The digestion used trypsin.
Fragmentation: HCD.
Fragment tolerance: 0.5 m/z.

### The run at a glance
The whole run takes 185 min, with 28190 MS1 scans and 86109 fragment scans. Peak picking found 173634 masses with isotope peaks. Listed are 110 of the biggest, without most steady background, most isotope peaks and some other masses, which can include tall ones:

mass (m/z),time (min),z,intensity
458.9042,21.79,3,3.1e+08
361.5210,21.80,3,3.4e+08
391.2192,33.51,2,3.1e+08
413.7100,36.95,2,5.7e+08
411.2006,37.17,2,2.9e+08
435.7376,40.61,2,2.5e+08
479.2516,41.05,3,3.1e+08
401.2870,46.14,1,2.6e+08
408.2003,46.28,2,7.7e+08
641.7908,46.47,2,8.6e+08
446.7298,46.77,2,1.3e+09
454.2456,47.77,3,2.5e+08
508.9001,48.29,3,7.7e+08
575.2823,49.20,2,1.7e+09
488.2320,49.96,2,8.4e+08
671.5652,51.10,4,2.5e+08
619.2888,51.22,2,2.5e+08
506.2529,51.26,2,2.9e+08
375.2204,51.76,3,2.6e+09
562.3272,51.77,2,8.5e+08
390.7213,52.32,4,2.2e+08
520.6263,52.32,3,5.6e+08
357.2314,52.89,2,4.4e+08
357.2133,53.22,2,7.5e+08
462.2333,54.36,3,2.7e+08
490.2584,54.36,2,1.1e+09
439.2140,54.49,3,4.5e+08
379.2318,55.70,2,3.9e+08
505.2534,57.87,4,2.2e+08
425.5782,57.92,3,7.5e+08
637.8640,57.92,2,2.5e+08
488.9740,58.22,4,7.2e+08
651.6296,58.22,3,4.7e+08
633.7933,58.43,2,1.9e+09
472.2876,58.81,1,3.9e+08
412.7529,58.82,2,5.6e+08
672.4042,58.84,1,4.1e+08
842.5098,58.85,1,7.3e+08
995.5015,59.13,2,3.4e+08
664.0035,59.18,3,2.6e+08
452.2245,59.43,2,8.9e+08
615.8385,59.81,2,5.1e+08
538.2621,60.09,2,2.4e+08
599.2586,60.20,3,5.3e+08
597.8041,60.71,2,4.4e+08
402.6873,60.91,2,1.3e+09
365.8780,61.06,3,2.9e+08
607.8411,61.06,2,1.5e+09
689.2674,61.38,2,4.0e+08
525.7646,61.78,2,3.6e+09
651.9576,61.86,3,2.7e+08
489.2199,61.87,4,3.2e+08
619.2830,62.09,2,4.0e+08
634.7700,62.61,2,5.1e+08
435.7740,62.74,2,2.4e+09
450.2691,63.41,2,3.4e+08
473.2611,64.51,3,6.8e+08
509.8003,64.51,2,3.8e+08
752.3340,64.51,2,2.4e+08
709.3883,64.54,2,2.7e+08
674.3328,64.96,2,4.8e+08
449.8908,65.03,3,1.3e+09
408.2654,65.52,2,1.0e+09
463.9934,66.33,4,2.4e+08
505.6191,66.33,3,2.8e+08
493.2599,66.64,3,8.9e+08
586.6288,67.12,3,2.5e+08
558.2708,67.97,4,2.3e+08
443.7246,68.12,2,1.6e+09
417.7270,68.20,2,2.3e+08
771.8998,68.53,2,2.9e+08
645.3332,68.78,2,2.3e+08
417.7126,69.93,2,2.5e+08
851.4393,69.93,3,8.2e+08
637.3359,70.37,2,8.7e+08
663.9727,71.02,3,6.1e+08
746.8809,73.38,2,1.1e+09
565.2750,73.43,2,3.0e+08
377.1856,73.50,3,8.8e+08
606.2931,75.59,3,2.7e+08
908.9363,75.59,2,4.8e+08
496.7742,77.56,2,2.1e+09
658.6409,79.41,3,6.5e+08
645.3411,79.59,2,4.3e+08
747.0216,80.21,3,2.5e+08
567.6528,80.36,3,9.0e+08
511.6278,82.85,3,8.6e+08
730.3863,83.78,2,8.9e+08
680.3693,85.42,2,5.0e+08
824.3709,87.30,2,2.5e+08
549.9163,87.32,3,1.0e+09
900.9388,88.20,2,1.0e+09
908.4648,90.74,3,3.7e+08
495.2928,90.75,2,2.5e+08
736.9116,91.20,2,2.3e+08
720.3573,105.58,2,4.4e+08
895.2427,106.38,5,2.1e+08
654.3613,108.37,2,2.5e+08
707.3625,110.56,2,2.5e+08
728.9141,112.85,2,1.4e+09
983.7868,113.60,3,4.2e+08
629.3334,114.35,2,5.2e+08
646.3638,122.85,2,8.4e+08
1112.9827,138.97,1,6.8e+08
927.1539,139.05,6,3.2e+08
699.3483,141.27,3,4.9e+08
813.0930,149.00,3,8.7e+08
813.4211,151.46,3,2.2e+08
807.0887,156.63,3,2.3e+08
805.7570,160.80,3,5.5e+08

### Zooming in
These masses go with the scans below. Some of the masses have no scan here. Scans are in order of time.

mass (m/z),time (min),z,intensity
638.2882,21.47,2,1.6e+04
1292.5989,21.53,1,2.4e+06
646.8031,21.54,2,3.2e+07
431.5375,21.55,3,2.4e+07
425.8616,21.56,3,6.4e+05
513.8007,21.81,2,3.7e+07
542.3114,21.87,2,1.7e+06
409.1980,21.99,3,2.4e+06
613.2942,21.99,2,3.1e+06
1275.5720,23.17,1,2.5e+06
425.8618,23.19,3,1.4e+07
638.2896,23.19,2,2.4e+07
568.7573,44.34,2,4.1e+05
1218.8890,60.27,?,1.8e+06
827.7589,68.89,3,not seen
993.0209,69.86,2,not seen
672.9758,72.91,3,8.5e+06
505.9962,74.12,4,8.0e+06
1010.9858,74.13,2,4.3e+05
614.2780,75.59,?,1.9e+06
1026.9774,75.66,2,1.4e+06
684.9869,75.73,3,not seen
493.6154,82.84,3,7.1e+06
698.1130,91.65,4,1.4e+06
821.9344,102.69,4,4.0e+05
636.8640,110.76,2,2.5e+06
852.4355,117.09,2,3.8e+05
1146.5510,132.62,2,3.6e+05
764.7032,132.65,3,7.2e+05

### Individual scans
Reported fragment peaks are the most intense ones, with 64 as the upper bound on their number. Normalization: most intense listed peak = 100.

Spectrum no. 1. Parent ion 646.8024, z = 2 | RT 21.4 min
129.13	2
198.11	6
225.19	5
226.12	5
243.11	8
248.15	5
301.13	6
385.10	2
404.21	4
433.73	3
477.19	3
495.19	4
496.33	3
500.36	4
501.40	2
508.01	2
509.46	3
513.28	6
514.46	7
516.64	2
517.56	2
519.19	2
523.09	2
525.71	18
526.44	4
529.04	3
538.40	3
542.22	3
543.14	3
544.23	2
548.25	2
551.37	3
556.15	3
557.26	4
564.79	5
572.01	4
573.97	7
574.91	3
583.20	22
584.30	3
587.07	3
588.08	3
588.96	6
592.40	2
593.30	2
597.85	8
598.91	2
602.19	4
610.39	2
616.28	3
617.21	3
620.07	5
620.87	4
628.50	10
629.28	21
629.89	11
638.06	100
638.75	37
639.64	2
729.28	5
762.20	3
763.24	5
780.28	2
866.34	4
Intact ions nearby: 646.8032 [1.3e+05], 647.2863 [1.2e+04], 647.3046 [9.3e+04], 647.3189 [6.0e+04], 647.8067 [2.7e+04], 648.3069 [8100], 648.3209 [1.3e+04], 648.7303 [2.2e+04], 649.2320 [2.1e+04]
Fragment ions: [(129.13, "y1-H2O"), (225.19, "b2-H2O"), (226.12, "b2-NH3"), (243.11, "b2"), (248.15, "y2"), (513.28, "y4"), (525.71, "y9 2+"), (583.20, "y10 2+"), (628.50, "y5"), (638.06, "parent-H2O 2+"), (638.75, "parent-NH3 2+"), (729.28, "y6"), (780.28, "b7"), (866.34, "y7")]
Sequences that fit: {"QNPSHTDQHTK": "high, 99%"}

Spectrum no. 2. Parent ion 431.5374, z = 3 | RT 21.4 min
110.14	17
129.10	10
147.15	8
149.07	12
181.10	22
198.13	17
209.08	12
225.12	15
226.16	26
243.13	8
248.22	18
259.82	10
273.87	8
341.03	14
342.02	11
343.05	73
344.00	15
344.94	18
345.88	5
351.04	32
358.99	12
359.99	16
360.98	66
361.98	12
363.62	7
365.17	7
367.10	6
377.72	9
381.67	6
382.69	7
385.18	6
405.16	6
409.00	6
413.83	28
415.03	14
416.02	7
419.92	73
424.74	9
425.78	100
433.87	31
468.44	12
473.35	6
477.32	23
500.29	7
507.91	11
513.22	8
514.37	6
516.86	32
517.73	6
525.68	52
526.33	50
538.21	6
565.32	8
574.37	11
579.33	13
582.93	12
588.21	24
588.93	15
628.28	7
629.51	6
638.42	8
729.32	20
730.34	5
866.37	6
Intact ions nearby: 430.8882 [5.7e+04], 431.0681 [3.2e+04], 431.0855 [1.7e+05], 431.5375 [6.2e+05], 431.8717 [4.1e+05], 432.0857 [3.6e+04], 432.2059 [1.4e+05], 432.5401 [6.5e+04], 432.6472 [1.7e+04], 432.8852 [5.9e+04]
The same neutral mass as scan 1, in a different charge state and at about the same time. The peaks in common include scan 1's b2, y2, y4, y5, y6, y7, y9 2+ and y10 2+.
Fragment ions: [(110.14, "H immonium"), (129.10, "y1-H2O"), (147.15, "y1"), (225.12, "b2-H2O"), (226.16, "b2-NH3"), (243.13, "b2"), (248.22, "y2"), (351.04, "y9 3+"), (365.17, "y6 2+"), (381.67, "b7-H2O 2+"), (385.18, "y3"), (425.78, "parent-H2O 3+"), (433.87, "y7 2+"), (477.32, "y8 2+"), (513.22, "y4"), (516.86, "y9-H2O 2+"), (525.68, "y9 2+"), (582.93, "y10 2+"), (628.28, "y5"), (729.32, "y6"), (730.34, "y6 M+1"), (866.37, "y7")]
Sequences that fit: {"QNPSHTDQHTK": "high, 99%"}

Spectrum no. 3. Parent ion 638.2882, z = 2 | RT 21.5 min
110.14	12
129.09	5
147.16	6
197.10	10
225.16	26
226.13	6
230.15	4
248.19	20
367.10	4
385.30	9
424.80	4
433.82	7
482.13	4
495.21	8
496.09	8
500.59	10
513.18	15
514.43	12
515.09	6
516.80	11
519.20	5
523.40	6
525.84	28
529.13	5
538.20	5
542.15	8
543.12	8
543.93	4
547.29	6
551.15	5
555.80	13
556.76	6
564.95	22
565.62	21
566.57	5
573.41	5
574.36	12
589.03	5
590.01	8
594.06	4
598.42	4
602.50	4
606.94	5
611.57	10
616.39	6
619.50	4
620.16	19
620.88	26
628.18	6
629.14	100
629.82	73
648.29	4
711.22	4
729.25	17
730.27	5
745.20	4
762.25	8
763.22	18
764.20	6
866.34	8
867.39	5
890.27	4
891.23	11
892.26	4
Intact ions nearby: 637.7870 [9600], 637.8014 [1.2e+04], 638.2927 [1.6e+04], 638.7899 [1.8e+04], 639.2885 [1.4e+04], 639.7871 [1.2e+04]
Compared with scan 1, the neutral mass is about 17.03 Da lighter. Shared peaks include scan 1's y2, y4, y5, y6, y7 and y9 2+. Moved by the same mass: scan 1's b7 to 763.22.
Fragment ions: [(110.14, "H immonium"), (129.09, "y1-H2O"), (147.16, "y1"), (230.15, "y2-H2O"), (248.19, "y2"), (367.10, "y3-H2O"), (385.30, "y3"), (495.21, "y4-H2O"), (496.09, "y4-NH3"), (513.18, "y4"), (516.80, "y9-H2O 2+"), (519.20, "a5"), (525.84, "y9 2+"), (529.13, "b5-H2O"), (547.29, "b5"), (620.16, "a6"), (628.18, "y5"), (629.14, "parent-H2O 2+"), (648.29, "b6"), (711.22, "y6-H2O"), (729.25, "y6"), (730.27, "y6 M+1"), (745.20, "b7-H2O"), (763.22, "b7"), (764.20, "b7 M+1"), (866.34, "y7"), (867.39, "y7 M+1"), (891.23, "b8"), (892.26, "b8 M+1")]
Sequences that fit: {"[Gln->pyro-Glu]-QNPSHTDQHTK": "high, 99%"}

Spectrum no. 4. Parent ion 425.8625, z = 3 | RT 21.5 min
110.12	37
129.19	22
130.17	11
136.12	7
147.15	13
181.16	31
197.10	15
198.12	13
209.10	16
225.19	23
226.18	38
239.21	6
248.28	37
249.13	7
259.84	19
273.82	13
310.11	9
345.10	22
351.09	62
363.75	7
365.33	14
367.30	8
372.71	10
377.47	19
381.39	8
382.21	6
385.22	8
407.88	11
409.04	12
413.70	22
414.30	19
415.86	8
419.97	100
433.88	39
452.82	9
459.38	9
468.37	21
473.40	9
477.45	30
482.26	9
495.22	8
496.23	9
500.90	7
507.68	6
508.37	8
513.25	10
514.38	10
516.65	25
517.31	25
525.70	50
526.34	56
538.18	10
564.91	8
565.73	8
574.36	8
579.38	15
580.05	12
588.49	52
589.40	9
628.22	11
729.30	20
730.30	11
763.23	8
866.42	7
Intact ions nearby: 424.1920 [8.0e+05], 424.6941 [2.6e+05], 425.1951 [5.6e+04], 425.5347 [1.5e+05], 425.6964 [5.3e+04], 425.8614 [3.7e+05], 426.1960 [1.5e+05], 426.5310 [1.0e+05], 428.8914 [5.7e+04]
The same neutral mass as scan 3, in a different charge state and at about the same time. Recurring here: that scan's y1, y2, y3, y4, y5, y6, y7 and y9 2+.
Fragment ions: [(110.12, "H immonium"), (129.19, "y1-H2O"), (147.15, "y1"), (209.10, "b2-NH3"), (226.18, "b2"), (248.28, "y2"), (351.09, "y9 3+"), (365.33, "y6 2+"), (367.30, "y3-H2O"), (377.47, "b10 3+"), (385.22, "y3"), (419.97, "parent-H2O 3+"), (433.88, "y7 2+"), (477.45, "y8 2+"), (495.22, "y4-H2O"), (513.25, "y4"), (525.70, "y9 2+"), (628.22, "y5"), (729.30, "y6"), (730.30, "y6 M+1"), (763.23, "b7"), (866.42, "y7")]
Sequences that fit: {"[Gln->pyro-Glu]-QNPSHTDQHTK": "high, 99%"}

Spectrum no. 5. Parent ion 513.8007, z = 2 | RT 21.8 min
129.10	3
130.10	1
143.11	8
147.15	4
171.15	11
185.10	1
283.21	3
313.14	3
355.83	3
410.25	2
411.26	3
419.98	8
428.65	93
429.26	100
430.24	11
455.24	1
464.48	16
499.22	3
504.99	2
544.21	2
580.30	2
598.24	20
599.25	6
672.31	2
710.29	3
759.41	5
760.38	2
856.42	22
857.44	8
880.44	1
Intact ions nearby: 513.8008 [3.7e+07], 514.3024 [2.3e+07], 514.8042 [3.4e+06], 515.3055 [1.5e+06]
Fragment ions: [(129.10, "y1-H2O"), (143.11, "a2"), (147.15, "y1"), (171.15, "b2"), (411.26, "y4-H2O"), (428.65, "y8 2+"), (429.26, "y4"), (430.24, "y4 M+1"), (464.48, "y9 2+"), (504.99, "parent-H2O 2+"), (580.30, "b6-H2O"), (598.24, "b6"), (599.25, "b6 M+1"), (672.31, "y6"), (759.41, "y7"), (760.38, "y7 M+1"), (856.42, "y8"), (857.44, "y8 M+1"), (880.44, "b9")]
Sequences that fit: {"VAPSKDPGKK": "high, 99%"}

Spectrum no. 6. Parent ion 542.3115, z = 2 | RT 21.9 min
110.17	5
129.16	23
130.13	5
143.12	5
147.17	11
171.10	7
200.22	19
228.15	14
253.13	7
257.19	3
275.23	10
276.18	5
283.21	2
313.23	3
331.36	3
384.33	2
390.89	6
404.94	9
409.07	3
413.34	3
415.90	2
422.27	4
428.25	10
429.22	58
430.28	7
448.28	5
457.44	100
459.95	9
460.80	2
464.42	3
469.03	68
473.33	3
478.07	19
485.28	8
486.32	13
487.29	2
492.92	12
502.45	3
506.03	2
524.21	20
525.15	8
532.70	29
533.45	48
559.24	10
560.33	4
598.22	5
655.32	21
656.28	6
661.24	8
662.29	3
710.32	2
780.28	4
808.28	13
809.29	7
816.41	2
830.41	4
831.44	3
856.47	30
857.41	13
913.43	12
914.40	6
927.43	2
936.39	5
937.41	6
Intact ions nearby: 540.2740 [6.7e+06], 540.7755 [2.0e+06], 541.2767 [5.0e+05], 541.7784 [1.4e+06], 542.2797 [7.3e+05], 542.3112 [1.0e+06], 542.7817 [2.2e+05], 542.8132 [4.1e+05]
Compared with scan 5, this peptide measures about 57.02 Da heavier. Recurring here: scan 5's b2, y1 and y4. Shifted by that mass, divided by the ion's charge: that scan's b6 to 655.32, b9 to 937.41, y7 to 816.41, y8 to 913.43, y8 2+ to 457.44.
Fragment ions: [(129.16, "y1-H2O"), (143.12, "a2"), (147.17, "y1"), (171.10, "b2"), (257.19, "y2-H2O"), (275.23, "y2"), (429.22, "y4"), (430.28, "y4 M+1"), (457.44, "y8 2+"), (492.92, "y9 2+"), (533.45, "parent-H2O 2+"), (655.32, "b6"), (656.28, "b6 M+1"), (816.41, "y7"), (913.43, "y8"), (914.40, "y8 M+1"), (937.41, "b9")]
Sequences that fit: {"VAPSK[Carbamidomethyl]DPGKK": "medium, 70%", "VAPSKD[Carbamidomethyl]PGKK": "very low, 5%"}

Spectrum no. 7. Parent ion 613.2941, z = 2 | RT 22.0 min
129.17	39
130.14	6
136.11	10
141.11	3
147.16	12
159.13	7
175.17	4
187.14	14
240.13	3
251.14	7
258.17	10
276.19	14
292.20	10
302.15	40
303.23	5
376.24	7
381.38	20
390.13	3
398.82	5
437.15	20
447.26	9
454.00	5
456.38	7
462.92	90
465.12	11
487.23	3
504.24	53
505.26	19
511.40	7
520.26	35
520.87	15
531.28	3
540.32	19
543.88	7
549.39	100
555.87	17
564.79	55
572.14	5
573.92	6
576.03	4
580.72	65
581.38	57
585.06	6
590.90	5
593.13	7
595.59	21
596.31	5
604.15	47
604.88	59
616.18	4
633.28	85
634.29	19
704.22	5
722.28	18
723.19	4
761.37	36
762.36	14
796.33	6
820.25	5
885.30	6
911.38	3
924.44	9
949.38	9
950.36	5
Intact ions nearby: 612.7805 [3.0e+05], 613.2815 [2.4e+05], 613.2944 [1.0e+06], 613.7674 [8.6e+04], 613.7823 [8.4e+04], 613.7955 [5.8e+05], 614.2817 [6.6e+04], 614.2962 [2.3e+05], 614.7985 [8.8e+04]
Fragment ions: [(129.17, "y1-H2O"), (136.11, "Y immonium"), (147.16, "y1"), (159.13, "a2"), (187.14, "b2"), (302.15, "b3"), (303.23, "y2"), (381.38, "y7 2+"), (390.13, "y3"), (437.15, "a4"), (447.26, "y4"), (462.92, "y8 2+"), (465.12, "b4"), (487.23, "y5-NH3"), (504.24, "y5"), (505.26, "y5 M+1"), (520.26, "y9 2+"), (540.32, "b10 2+"), (593.13, "b5"), (604.15, "parent-H2O 2+"), (616.18, "y6-NH3"), (633.28, "y6"), (634.29, "y6 M+1"), (704.22, "b6-H2O"), (722.28, "b6"), (723.19, "b6 M+1"), (761.37, "y7"), (762.36, "y7 M+1"), (924.44, "y8")]
Sequences that fit: {"GEDYKEGGSRK": "high, 99%"}

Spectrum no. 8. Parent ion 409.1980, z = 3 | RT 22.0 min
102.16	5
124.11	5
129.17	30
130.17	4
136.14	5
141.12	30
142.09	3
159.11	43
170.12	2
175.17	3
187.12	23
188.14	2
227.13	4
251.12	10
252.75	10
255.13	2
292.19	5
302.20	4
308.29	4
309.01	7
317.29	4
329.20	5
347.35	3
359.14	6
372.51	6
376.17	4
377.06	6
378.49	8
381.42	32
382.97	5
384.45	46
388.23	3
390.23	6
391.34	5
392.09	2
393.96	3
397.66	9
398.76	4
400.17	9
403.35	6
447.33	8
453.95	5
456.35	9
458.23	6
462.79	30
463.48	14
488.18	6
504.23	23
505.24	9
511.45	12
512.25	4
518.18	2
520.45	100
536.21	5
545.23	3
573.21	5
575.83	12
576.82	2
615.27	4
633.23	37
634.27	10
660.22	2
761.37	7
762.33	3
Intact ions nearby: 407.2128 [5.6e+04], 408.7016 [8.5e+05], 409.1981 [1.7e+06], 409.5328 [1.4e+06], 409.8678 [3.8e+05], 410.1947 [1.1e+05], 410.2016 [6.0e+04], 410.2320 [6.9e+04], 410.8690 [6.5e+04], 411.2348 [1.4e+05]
Same neutral mass as scan 7, in a different charge state and at about the same time. Recurring here: that scan's b2, b3, y4, y5, y6, y7, y7 2+ and y9 2+.
Fragment ions: [(129.17, "y1-H2O"), (136.14, "Y immonium"), (159.11, "a2"), (187.12, "b2"), (252.75, "y5 2+"), (302.20, "b3"), (317.29, "y6 2+"), (381.42, "y7 2+"), (447.33, "y4"), (504.23, "y5"), (505.24, "y5 M+1"), (511.45, "y9-H2O 2+"), (520.45, "y9 2+"), (575.83, "y10-H2O 2+"), (633.23, "y6"), (634.27, "y6 M+1"), (761.37, "y7"), (762.33, "y7 M+1")]
Sequences that fit: {"GEDYKEGGSRK": "high, 99%"}

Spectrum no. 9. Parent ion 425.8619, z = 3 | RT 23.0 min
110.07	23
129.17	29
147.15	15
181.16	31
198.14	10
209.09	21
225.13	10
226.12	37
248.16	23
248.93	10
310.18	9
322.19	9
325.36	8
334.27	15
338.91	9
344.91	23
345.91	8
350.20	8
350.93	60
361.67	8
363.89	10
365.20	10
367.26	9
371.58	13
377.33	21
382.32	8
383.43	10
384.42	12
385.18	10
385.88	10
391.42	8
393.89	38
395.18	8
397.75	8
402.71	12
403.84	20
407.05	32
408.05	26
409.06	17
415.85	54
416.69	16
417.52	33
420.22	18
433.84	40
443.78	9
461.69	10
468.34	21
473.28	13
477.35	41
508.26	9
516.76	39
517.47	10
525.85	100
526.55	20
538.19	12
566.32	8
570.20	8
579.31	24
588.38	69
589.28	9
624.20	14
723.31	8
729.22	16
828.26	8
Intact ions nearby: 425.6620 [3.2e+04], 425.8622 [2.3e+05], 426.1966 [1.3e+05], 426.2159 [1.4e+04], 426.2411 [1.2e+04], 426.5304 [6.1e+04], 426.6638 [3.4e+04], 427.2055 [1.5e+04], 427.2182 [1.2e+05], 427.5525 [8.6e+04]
The same precursor as scan 4, but 2 min later. The peaks in common include that scan's y1, y2, y6, y6 2+, y7 2+, y8 2+, y9 2+ and y9 3+.
Fragment ions: [(110.07, "H immonium"), (147.15, "y1"), (198.14, "a2"), (209.09, "b2-NH3"), (226.12, "b2"), (248.16, "y2"), (350.93, "y9 3+"), (365.20, "y6 2+"), (382.32, "b7 2+"), (433.84, "y7 2+"), (477.35, "y8 2+"), (525.85, "y9 2+"), (729.22, "y6")]
Sequences that fit: {"[Gln->pyro-Glu]-QNPSHTDQHTK": "high, 99%"}

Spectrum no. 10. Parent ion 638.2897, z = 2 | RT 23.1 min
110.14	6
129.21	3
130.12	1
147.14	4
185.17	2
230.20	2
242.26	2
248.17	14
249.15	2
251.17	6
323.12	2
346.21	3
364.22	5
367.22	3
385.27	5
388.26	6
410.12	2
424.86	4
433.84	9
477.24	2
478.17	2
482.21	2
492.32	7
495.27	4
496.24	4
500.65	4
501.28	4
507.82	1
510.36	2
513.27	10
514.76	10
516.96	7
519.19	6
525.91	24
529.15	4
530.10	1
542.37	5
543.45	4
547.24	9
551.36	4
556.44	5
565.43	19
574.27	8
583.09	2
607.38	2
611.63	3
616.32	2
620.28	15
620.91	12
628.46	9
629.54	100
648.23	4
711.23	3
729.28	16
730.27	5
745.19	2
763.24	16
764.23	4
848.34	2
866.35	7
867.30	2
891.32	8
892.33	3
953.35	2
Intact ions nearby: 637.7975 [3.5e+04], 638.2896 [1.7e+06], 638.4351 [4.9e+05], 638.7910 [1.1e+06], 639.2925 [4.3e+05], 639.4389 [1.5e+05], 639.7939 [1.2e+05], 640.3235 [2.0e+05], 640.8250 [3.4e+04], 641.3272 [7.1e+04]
The same neutral mass as scan 4, in a different charge state, but 2 min later. The peaks in common include that scan's y2, y3, y4, y5, y6, y7, y7 2+ and y9 2+.
Fragment ions: [(110.14, "H immonium"), (147.14, "y1"), (230.20, "y2-H2O"), (248.17, "y2"), (323.12, "b3"), (367.22, "y3-H2O"), (385.27, "y3"), (410.12, "b4"), (433.84, "y7 2+"), (495.27, "y4-H2O"), (496.24, "y4-NH3"), (513.27, "y4"), (514.76, "b9 2+"), (519.19, "a5"), (525.91, "y9 2+"), (529.15, "b5-H2O"), (547.24, "b5"), (565.43, "b10 2+"), (620.28, "a6"), (628.46, "y5"), (629.54, "parent-H2O 2+"), (648.23, "b6"), (729.28, "y6"), (730.27, "y6 M+1"), (763.24, "b7"), (764.23, "b7 M+1"), (866.35, "y7"), (867.30, "y7 M+1"), (891.32, "b8"), (892.33, "b8 M+1")]
Sequences that fit: {"[Gln->pyro-Glu]-QNPSHTDQHTK": "high, 99%"}

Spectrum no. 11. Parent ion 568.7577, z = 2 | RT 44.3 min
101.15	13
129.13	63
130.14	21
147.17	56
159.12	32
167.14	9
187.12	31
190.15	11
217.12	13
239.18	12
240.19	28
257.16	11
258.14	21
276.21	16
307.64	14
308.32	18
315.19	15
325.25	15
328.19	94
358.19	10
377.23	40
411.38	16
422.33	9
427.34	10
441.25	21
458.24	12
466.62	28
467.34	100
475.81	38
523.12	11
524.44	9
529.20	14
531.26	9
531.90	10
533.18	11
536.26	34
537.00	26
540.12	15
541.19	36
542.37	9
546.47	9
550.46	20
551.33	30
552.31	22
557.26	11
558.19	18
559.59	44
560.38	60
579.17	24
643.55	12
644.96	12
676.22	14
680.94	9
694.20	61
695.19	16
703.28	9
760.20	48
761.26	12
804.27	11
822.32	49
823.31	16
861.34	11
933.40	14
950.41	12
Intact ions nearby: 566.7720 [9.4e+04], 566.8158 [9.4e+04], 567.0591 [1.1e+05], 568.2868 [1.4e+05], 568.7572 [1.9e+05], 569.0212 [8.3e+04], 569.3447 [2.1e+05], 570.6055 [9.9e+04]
Fragment ions: [(129.13, "y1-H2O"), (147.17, "y1"), (159.12, "a2"), (187.12, "b2"), (276.21, "y2"), (315.19, "b3"), (377.23, "y3"), (475.81, "y8 2+"), (540.12, "b5-H2O or y9 2+"), (541.19, "b5-NH3"), (542.37, "b5-NH3 M+1"), (558.19, "b5"), (559.59, "parent-H2O 2+"), (579.17, "y5"), (676.22, "y6-H2O"), (694.20, "y6"), (695.19, "y6 M+1"), (760.20, "b7"), (761.26, "b7 M+1"), (804.27, "y7-H2O"), (822.32, "y7"), (823.31, "y7 M+1"), (861.34, "b8"), (933.40, "y8-NH3"), (950.41, "y8")]
Sequences that fit: {"GEQKDSDTEK": "high, 99%"}

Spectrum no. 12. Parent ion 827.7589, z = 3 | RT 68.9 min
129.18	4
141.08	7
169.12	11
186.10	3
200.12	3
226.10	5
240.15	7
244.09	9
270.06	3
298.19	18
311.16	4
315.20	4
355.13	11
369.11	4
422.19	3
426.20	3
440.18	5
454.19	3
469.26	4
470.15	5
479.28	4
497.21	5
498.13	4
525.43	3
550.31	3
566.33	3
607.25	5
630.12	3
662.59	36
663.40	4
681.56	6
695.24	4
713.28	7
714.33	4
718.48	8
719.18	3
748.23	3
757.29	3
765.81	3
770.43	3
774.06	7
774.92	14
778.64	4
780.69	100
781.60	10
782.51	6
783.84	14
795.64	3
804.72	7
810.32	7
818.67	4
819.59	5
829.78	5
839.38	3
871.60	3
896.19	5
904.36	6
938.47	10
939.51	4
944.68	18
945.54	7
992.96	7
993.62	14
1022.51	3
Fragment ions: [(240.15, "b3"), (244.09, "y2"), (298.19, "y3-NH3"), (311.16, "b4"), (315.20, "y3"), (422.19, "b5-H2O"), (426.20, "y4-H2O"), (440.18, "b5"), (662.59, "y20 3+"), (713.28, "y7"), (714.33, "y7 M+1"), (780.69, "y24 3+"), (938.47, "y9"), (939.51, "y9 M+1"), (944.68, "y19 2+"), (992.96, "y20 2+")]
Sequences that fit: {"AAPAEGPPGGIQPEAAEPKPTAEAPK": "high, 99%"}

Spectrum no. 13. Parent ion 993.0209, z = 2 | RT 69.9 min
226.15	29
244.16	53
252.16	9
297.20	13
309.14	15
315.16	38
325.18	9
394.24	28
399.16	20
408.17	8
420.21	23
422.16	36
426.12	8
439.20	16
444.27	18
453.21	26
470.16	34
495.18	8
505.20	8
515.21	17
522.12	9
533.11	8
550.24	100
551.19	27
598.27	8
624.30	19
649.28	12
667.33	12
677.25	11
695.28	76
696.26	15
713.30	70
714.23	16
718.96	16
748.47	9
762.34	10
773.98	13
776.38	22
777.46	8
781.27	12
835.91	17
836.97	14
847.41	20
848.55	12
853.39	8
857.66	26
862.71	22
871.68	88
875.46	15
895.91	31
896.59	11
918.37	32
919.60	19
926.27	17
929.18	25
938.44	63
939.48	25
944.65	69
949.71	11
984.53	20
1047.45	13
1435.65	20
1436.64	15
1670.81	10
Compared with scan 12, the neutral mass is about 496.23 Da lighter. Shared peaks include that scan's y2, y3, y7, y9 and y19 2+.
Fragment ions: [(226.15, "y2-H2O"), (244.16, "y2"), (252.16, "b3"), (297.20, "y3-H2O"), (309.14, "b4"), (315.16, "y3"), (394.24, "a5"), (422.16, "b5"), (426.12, "y4-H2O"), (444.27, "y4"), (515.21, "y5"), (533.11, "b6-NH3"), (550.24, "b6"), (551.19, "b6 M+1"), (598.27, "y6-H2O"), (695.28, "y7-H2O"), (713.30, "y7"), (714.23, "y7 M+1"), (776.38, "b8"), (777.46, "b8 M+1"), (835.91, "b17 2+"), (847.41, "b9"), (848.55, "b9 M+1"), (871.68, "b18 2+"), (895.91, "y18 2+"), (918.37, "b10"), (938.44, "y9"), (939.48, "y9 M+1"), (944.65, "y19 2+"), (1047.45, "b11"), (1435.65, "y14"), (1436.64, "y14 M+1"), (1670.81, "b17")]
Sequences that fit: {"PPGGIQPEAAEPKPTAEAPK": "high, 99%"}

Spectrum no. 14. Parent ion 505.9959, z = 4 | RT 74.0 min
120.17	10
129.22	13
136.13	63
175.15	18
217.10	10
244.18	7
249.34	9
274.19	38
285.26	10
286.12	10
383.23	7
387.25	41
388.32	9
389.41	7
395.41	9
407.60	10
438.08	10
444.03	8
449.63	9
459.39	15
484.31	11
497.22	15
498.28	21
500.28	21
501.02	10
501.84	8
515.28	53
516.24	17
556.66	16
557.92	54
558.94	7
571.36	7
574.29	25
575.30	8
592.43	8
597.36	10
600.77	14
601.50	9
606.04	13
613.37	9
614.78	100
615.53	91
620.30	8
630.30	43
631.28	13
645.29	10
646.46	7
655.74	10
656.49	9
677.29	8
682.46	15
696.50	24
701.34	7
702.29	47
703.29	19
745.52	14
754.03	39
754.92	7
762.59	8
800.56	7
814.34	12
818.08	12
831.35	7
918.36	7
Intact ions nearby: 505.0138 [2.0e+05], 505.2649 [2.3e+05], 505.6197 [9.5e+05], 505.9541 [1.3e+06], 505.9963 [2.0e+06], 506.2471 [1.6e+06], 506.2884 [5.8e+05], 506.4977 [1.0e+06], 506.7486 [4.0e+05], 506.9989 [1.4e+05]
Fragment ions: [(120.17, "F immonium"), (136.13, "Y immonium"), (175.15, "y1"), (274.19, "y2"), (383.23, "b3"), (387.25, "y3"), (388.32, "y3 M+1"), (407.60, "b6 2+"), (498.28, "y4-NH3 or y12 3+"), (500.28, "b8 2+"), (515.28, "y4"), (516.24, "y4 M+1"), (557.92, "b9 2+"), (614.78, "b10 2+"), (630.30, "y5"), (631.28, "y5 M+1"), (677.29, "b5"), (696.50, "b11 2+"), (754.03, "b12 2+"), (814.34, "b6"), (818.08, "b13 2+")]
Sequences that fit: {"REPFFHGQDNYDQLVR": "high, 99%"}

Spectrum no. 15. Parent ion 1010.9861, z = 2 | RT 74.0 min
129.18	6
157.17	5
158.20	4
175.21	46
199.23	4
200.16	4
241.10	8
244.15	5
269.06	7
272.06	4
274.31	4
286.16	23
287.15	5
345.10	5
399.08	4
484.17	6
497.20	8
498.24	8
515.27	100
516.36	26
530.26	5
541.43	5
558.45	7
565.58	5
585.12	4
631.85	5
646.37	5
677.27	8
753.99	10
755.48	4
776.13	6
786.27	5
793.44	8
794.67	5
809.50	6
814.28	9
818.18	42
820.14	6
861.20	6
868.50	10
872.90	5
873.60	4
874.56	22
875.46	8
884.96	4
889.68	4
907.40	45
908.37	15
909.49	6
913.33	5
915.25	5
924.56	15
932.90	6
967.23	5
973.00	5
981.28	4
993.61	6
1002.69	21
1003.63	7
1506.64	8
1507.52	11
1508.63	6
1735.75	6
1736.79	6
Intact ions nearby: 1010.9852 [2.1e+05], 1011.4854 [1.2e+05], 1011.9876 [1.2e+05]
Same neutral mass as scan 14, in a different charge state and at about the same time. The peaks in common include scan 14's b5, b6, b12 2+, b13 2+, y1, y2 and y4.
Fragment ions: [(129.18, "a1"), (157.17, "y1-H2O"), (175.21, "y1"), (269.06, "b2-NH3"), (274.31, "y2"), (286.16, "b2"), (497.20, "y4-H2O"), (498.24, "y4-NH3"), (515.27, "y4"), (516.36, "y4 M+1"), (530.26, "b4"), (677.27, "b5"), (753.99, "b12 2+"), (793.44, "y6"), (814.28, "b6"), (818.18, "b13 2+"), (868.50, "y14 2+"), (874.56, "b14 2+"), (907.40, "y7"), (908.37, "y7 M+1"), (932.90, "y15 2+"), (1002.69, "parent-NH3 2+"), (1506.64, "b12"), (1735.75, "y14"), (1736.79, "y14 M+1")]
Sequences that fit: {"REPFFHGQDNYDQLVR": "high, 99%"}

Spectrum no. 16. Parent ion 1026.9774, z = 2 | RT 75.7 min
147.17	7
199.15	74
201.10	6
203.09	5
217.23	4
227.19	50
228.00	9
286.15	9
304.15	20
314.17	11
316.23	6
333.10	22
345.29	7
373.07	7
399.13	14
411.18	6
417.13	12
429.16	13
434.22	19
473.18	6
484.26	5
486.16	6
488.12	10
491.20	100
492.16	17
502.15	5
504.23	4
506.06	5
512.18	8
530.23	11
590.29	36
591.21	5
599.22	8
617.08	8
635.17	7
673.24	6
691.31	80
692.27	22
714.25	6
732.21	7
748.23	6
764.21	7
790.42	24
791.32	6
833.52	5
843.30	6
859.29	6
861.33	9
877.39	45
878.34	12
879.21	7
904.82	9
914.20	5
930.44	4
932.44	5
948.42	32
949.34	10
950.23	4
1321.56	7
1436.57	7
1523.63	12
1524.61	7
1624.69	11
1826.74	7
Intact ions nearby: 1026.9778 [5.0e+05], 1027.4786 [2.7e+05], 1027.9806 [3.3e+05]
Fragment ions: [(147.17, "y1"), (199.15, "a2"), (227.19, "b2"), (286.15, "a3"), (314.17, "b3"), (316.23, "y3-NH3"), (333.10, "y3"), (411.18, "b4-H2O"), (417.13, "y4-NH3"), (429.16, "b4"), (434.22, "y4"), (473.18, "y5-H2O"), (491.20, "y5"), (492.16, "y5 M+1"), (502.15, "a5"), (512.18, "b5-H2O"), (530.23, "b5"), (590.29, "y6"), (591.21, "y6 M+1"), (599.22, "b6-H2O"), (673.24, "y7-H2O"), (691.31, "y7"), (692.27, "y7 M+1"), (714.25, "b7-H2O"), (732.21, "b7"), (790.42, "y8"), (791.32, "y8 M+1"), (843.30, "b8-H2O"), (861.33, "b8"), (877.39, "y9"), (878.34, "y9 M+1"), (904.82, "y18-H2O 2+"), (930.44, "y10-H2O"), (948.42, "y10"), (949.34, "y10 M+1"), (1321.56, "y13"), (1436.57, "y14"), (1523.63, "y15"), (1524.61, "y15 M+1"), (1624.69, "y16"), (1826.74, "y18")]
Sequences that fit: {"ILSDTSDEEDASVTVGTGEK": "high, 99%"}

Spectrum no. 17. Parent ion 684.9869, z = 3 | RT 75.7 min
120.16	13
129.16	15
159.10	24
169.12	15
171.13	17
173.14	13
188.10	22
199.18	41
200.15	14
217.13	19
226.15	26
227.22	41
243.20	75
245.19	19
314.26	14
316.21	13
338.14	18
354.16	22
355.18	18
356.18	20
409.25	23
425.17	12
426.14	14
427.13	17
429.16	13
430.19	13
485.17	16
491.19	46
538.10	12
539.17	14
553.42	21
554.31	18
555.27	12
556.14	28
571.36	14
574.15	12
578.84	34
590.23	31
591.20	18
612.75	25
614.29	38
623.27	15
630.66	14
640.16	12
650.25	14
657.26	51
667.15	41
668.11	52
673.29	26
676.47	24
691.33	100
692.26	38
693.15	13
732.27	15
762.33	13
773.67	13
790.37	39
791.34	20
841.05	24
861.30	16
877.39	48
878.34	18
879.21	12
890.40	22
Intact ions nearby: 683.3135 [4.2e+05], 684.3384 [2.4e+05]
Same neutral mass as scan 16, at another charge and at about the same time. Shared peaks include that scan's b2, b4, b8, y5, y6, y7, y8 and y9.
Fragment ions: [(199.18, "a2"), (227.22, "b2"), (429.16, "b4"), (491.19, "y5"), (553.42, "b10 2+"), (590.23, "y6"), (691.33, "y7"), (692.26, "y7 M+1"), (732.27, "b7 or b14 2+"), (762.33, "y15 2+"), (790.37, "y8"), (791.34, "y8 M+1"), (861.30, "b8"), (877.39, "y9"), (878.34, "y9 M+1")]
Sequences that fit: {"ILSDTSDEEDASVTVGTGEK": "high, 99%"}

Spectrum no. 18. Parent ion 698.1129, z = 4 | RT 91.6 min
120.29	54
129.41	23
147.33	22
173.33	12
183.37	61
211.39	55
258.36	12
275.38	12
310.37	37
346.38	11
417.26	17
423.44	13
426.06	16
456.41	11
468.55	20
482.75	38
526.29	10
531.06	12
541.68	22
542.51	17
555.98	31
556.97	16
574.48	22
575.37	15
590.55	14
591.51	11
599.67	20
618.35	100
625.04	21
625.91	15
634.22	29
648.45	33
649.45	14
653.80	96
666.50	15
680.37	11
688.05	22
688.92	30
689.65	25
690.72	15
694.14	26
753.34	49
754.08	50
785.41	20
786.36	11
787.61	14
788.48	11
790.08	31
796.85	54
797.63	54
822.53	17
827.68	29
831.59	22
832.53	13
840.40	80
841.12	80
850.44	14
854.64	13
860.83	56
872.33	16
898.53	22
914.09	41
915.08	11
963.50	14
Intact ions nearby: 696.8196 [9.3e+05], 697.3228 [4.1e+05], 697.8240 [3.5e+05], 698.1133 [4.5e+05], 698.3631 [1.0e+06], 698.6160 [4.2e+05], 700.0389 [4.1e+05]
Fragment ions: [(120.29, "F immonium"), (147.33, "y1"), (183.37, "a2"), (211.39, "b2"), (258.36, "y2-NH3"), (275.38, "y2"), (310.37, "b3"), (346.38, "y3"), (417.26, "y4"), (423.44, "b4"), (426.06, "b8 2+"), (482.75, "b9 2+"), (531.06, "y11 2+"), (555.98, "b10 2+"), (574.48, "y12 2+ or y6-NH3"), (599.67, "b11 2+"), (648.45, "y7"), (649.45, "y7 M+1"), (653.80, "y14 2+"), (666.50, "b6"), (753.34, "y16 2+"), (785.41, "y8"), (786.36, "y8 M+1"), (790.08, "y24 3+"), (796.85, "y17 2+"), (840.40, "y18 2+"), (850.44, "b8"), (860.83, "y26 3+"), (898.53, "y27 3+"), (914.09, "y19 2+")]
Sequences that fit: {"PLVLKDPSLFSSLSASSTSSHGSSAAQK": "high, 99%"}

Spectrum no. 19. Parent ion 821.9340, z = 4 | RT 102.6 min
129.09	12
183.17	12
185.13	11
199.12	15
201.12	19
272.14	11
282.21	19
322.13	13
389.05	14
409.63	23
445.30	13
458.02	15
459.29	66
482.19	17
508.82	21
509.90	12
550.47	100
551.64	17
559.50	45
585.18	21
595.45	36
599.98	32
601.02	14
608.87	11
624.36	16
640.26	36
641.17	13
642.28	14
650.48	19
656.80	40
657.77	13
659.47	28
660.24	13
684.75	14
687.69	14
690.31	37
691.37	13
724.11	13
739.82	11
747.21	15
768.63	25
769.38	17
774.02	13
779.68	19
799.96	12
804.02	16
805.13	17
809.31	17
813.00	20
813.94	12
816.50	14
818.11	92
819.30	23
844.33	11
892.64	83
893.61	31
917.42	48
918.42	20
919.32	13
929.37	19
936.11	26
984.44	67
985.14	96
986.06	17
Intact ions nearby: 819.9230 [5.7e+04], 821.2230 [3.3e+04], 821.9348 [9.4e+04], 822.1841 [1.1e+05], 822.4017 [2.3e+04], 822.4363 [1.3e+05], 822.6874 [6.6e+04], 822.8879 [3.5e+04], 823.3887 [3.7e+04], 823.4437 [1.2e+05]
Fragment ions: [(185.13, "b2"), (272.14, "y2"), (322.13, "b3"), (409.63, "b8 2+"), (459.29, "b9 2+"), (482.19, "b4"), (508.82, "b10 2+"), (559.50, "b11 2+"), (595.45, "y17 3+"), (608.87, "b12 2+"), (640.26, "y6"), (641.17, "y6 M+1"), (656.80, "y19 3+"), (659.47, "b13 2+"), (690.31, "y20 3+"), (747.21, "b7"), (799.96, "b16 2+"), (844.33, "y16 2+"), (892.64, "y17 2+"), (917.42, "b9"), (918.42, "b9 M+1"), (936.11, "y18 2+"), (984.44, "y19 2+")]
Sequences that fit: {"ALHC[Carbamidomethyl]PPAAVVTVTPSPEGVFSSLQAKPSPSPR": "high, 99%"}

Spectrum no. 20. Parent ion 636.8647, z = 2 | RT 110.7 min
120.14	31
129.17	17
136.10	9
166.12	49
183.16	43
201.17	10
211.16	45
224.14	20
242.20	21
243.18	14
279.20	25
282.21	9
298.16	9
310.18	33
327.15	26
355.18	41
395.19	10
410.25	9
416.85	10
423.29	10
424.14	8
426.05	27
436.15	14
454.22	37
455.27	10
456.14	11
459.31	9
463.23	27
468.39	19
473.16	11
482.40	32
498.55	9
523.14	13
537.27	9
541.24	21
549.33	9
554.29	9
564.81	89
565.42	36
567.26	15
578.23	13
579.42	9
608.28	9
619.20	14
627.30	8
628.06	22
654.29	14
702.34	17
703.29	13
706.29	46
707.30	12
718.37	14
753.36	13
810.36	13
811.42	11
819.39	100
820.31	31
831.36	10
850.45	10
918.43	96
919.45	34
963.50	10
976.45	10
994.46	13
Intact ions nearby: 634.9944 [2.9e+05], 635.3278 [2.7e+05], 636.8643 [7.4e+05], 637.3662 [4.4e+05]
Fragment ions: [(120.14, "F immonium"), (166.12, "y1"), (224.14, "b3-H2O"), (242.20, "b3"), (279.20, "y2"), (327.15, "a4"), (355.18, "b4"), (410.25, "y7 2+"), (436.15, "b5-H2O"), (454.22, "b5"), (455.27, "b5 M+1"), (463.23, "y4"), (549.33, "b6-H2O"), (564.81, "y10 2+"), (567.26, "b6"), (578.23, "y5"), (608.28, "y11 2+"), (628.06, "parent-H2O 2+"), (706.29, "y6"), (707.30, "y6 M+1"), (810.36, "b8"), (819.39, "y7"), (820.31, "y7 M+1"), (918.43, "y8"), (919.45, "y8 M+1"), (976.45, "b10-H2O"), (994.46, "b10")]
Sequences that fit: {"GSPLVLKDPSLF": "high, 99%"}

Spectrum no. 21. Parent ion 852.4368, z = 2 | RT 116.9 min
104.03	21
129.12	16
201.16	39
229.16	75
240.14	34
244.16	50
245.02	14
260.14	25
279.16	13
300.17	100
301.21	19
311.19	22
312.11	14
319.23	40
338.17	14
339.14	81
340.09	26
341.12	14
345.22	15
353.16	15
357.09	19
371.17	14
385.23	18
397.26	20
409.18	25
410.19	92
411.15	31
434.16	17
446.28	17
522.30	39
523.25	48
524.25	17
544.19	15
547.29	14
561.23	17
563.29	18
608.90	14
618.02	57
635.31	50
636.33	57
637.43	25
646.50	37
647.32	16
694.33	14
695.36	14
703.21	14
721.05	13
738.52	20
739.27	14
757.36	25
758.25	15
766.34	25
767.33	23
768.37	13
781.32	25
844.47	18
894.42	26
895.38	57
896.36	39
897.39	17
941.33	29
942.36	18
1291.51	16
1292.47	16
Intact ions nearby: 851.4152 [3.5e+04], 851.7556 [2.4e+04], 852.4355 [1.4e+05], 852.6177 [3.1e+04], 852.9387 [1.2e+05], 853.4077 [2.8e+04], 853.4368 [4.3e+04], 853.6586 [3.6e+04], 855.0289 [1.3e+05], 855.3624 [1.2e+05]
Fragment ions: [(201.16, "a2"), (229.16, "b2"), (244.16, "y2-H2O"), (300.17, "b3"), (319.23, "y3"), (385.23, "a4"), (434.16, "y4"), (547.29, "y5"), (618.02, "y11 2+"), (646.50, "y12 2+"), (694.33, "y6"), (738.52, "y14 2+"), (781.32, "y7"), (895.38, "y8"), (896.36, "y8 M+1"), (1291.51, "y12"), (1292.47, "y12 M+1")]
Sequences that fit: {"VEALGPLENSFLDGSR": "high, 99%"}

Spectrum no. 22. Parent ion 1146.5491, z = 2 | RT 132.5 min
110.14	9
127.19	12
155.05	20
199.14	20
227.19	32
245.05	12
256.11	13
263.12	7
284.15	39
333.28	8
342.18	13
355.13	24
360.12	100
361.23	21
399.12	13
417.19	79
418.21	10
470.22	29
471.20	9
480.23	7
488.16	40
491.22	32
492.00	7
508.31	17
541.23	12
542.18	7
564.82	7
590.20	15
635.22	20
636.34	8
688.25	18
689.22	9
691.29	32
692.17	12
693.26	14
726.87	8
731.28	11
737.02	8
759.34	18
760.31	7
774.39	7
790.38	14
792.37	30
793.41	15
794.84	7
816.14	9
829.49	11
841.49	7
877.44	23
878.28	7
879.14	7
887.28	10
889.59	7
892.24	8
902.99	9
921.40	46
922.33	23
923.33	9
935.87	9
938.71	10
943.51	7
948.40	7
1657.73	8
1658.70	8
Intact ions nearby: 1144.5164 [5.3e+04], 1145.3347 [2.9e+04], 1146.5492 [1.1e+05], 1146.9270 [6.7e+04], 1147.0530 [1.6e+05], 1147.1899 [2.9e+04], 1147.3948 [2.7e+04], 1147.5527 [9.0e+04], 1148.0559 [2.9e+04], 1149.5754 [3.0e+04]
Fragment ions: [(110.14, "H immonium"), (245.05, "y2-H2O"), (263.12, "y2"), (342.18, "y3-H2O"), (360.12, "y3"), (361.23, "y3 M+1"), (399.12, "y4-H2O"), (417.19, "y4"), (418.21, "y4 M+1"), (470.22, "y5-H2O"), (471.20, "y5-H2O M+1"), (480.23, "a5"), (488.16, "y5"), (508.31, "b5"), (635.22, "y6"), (636.34, "y6 M+1"), (688.25, "y7-H2O"), (689.22, "y7-H2O M+1"), (693.26, "b7"), (774.39, "b8-H2O"), (792.37, "b8"), (793.41, "b8 M+1"), (829.49, "b16 2+"), (892.24, "y9"), (902.99, "b17 2+"), (921.40, "b9"), (922.33, "b9 M+1"), (938.71, "b18 2+"), (1657.73, "b16"), (1658.70, "b16 M+1")]
Sequences that fit: {"GLSHLGQVEPVPWADAFAGPED": "high, 99%"}

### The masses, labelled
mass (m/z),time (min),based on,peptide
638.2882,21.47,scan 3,[Gln->pyro-Glu]-QNPSHTDQHTK
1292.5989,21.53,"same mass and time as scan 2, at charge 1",QNPSHTDQHTK
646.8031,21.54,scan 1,QNPSHTDQHTK
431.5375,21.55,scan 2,QNPSHTDQHTK
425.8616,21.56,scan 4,[Gln->pyro-Glu]-QNPSHTDQHTK
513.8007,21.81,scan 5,VAPSKDPGKK
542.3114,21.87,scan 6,VAPSK[Carbamidomethyl]DPGKK (uncertain)
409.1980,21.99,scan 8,GEDYKEGGSRK
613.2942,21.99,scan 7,GEDYKEGGSRK
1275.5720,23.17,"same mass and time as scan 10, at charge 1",[Gln->pyro-Glu]-QNPSHTDQHTK
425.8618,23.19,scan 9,[Gln->pyro-Glu]-QNPSHTDQHTK
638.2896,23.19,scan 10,[Gln->pyro-Glu]-QNPSHTDQHTK
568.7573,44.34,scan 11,GEQKDSDTEK
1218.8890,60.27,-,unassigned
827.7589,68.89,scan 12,AAPAEGPPGGIQPEAAEPKPTAEAPK
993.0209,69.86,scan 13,PPGGIQPEAAEPKPTAEAPK
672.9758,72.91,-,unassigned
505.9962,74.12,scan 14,REPFFHGQDNYDQLVR
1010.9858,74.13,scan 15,REPFFHGQDNYDQLVR
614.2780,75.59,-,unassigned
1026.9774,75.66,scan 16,ILSDTSDEEDASVTVGTGEK
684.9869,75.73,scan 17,ILSDTSDEEDASVTVGTGEK
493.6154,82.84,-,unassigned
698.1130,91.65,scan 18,PLVLKDPSLFSSLSASSTSSHGSSAAQK
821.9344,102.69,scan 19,ALHC[Carbamidomethyl]PPAAVVTVTPSPEGVFSSLQAKPSPSPR
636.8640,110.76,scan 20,GSPLVLKDPSLF
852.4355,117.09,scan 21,VEALGPLENSFLDGSR
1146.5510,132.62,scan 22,GLSHLGQVEPVPWADAFAGPED
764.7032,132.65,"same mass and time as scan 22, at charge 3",GLSHLGQVEPVPWADAFAGPED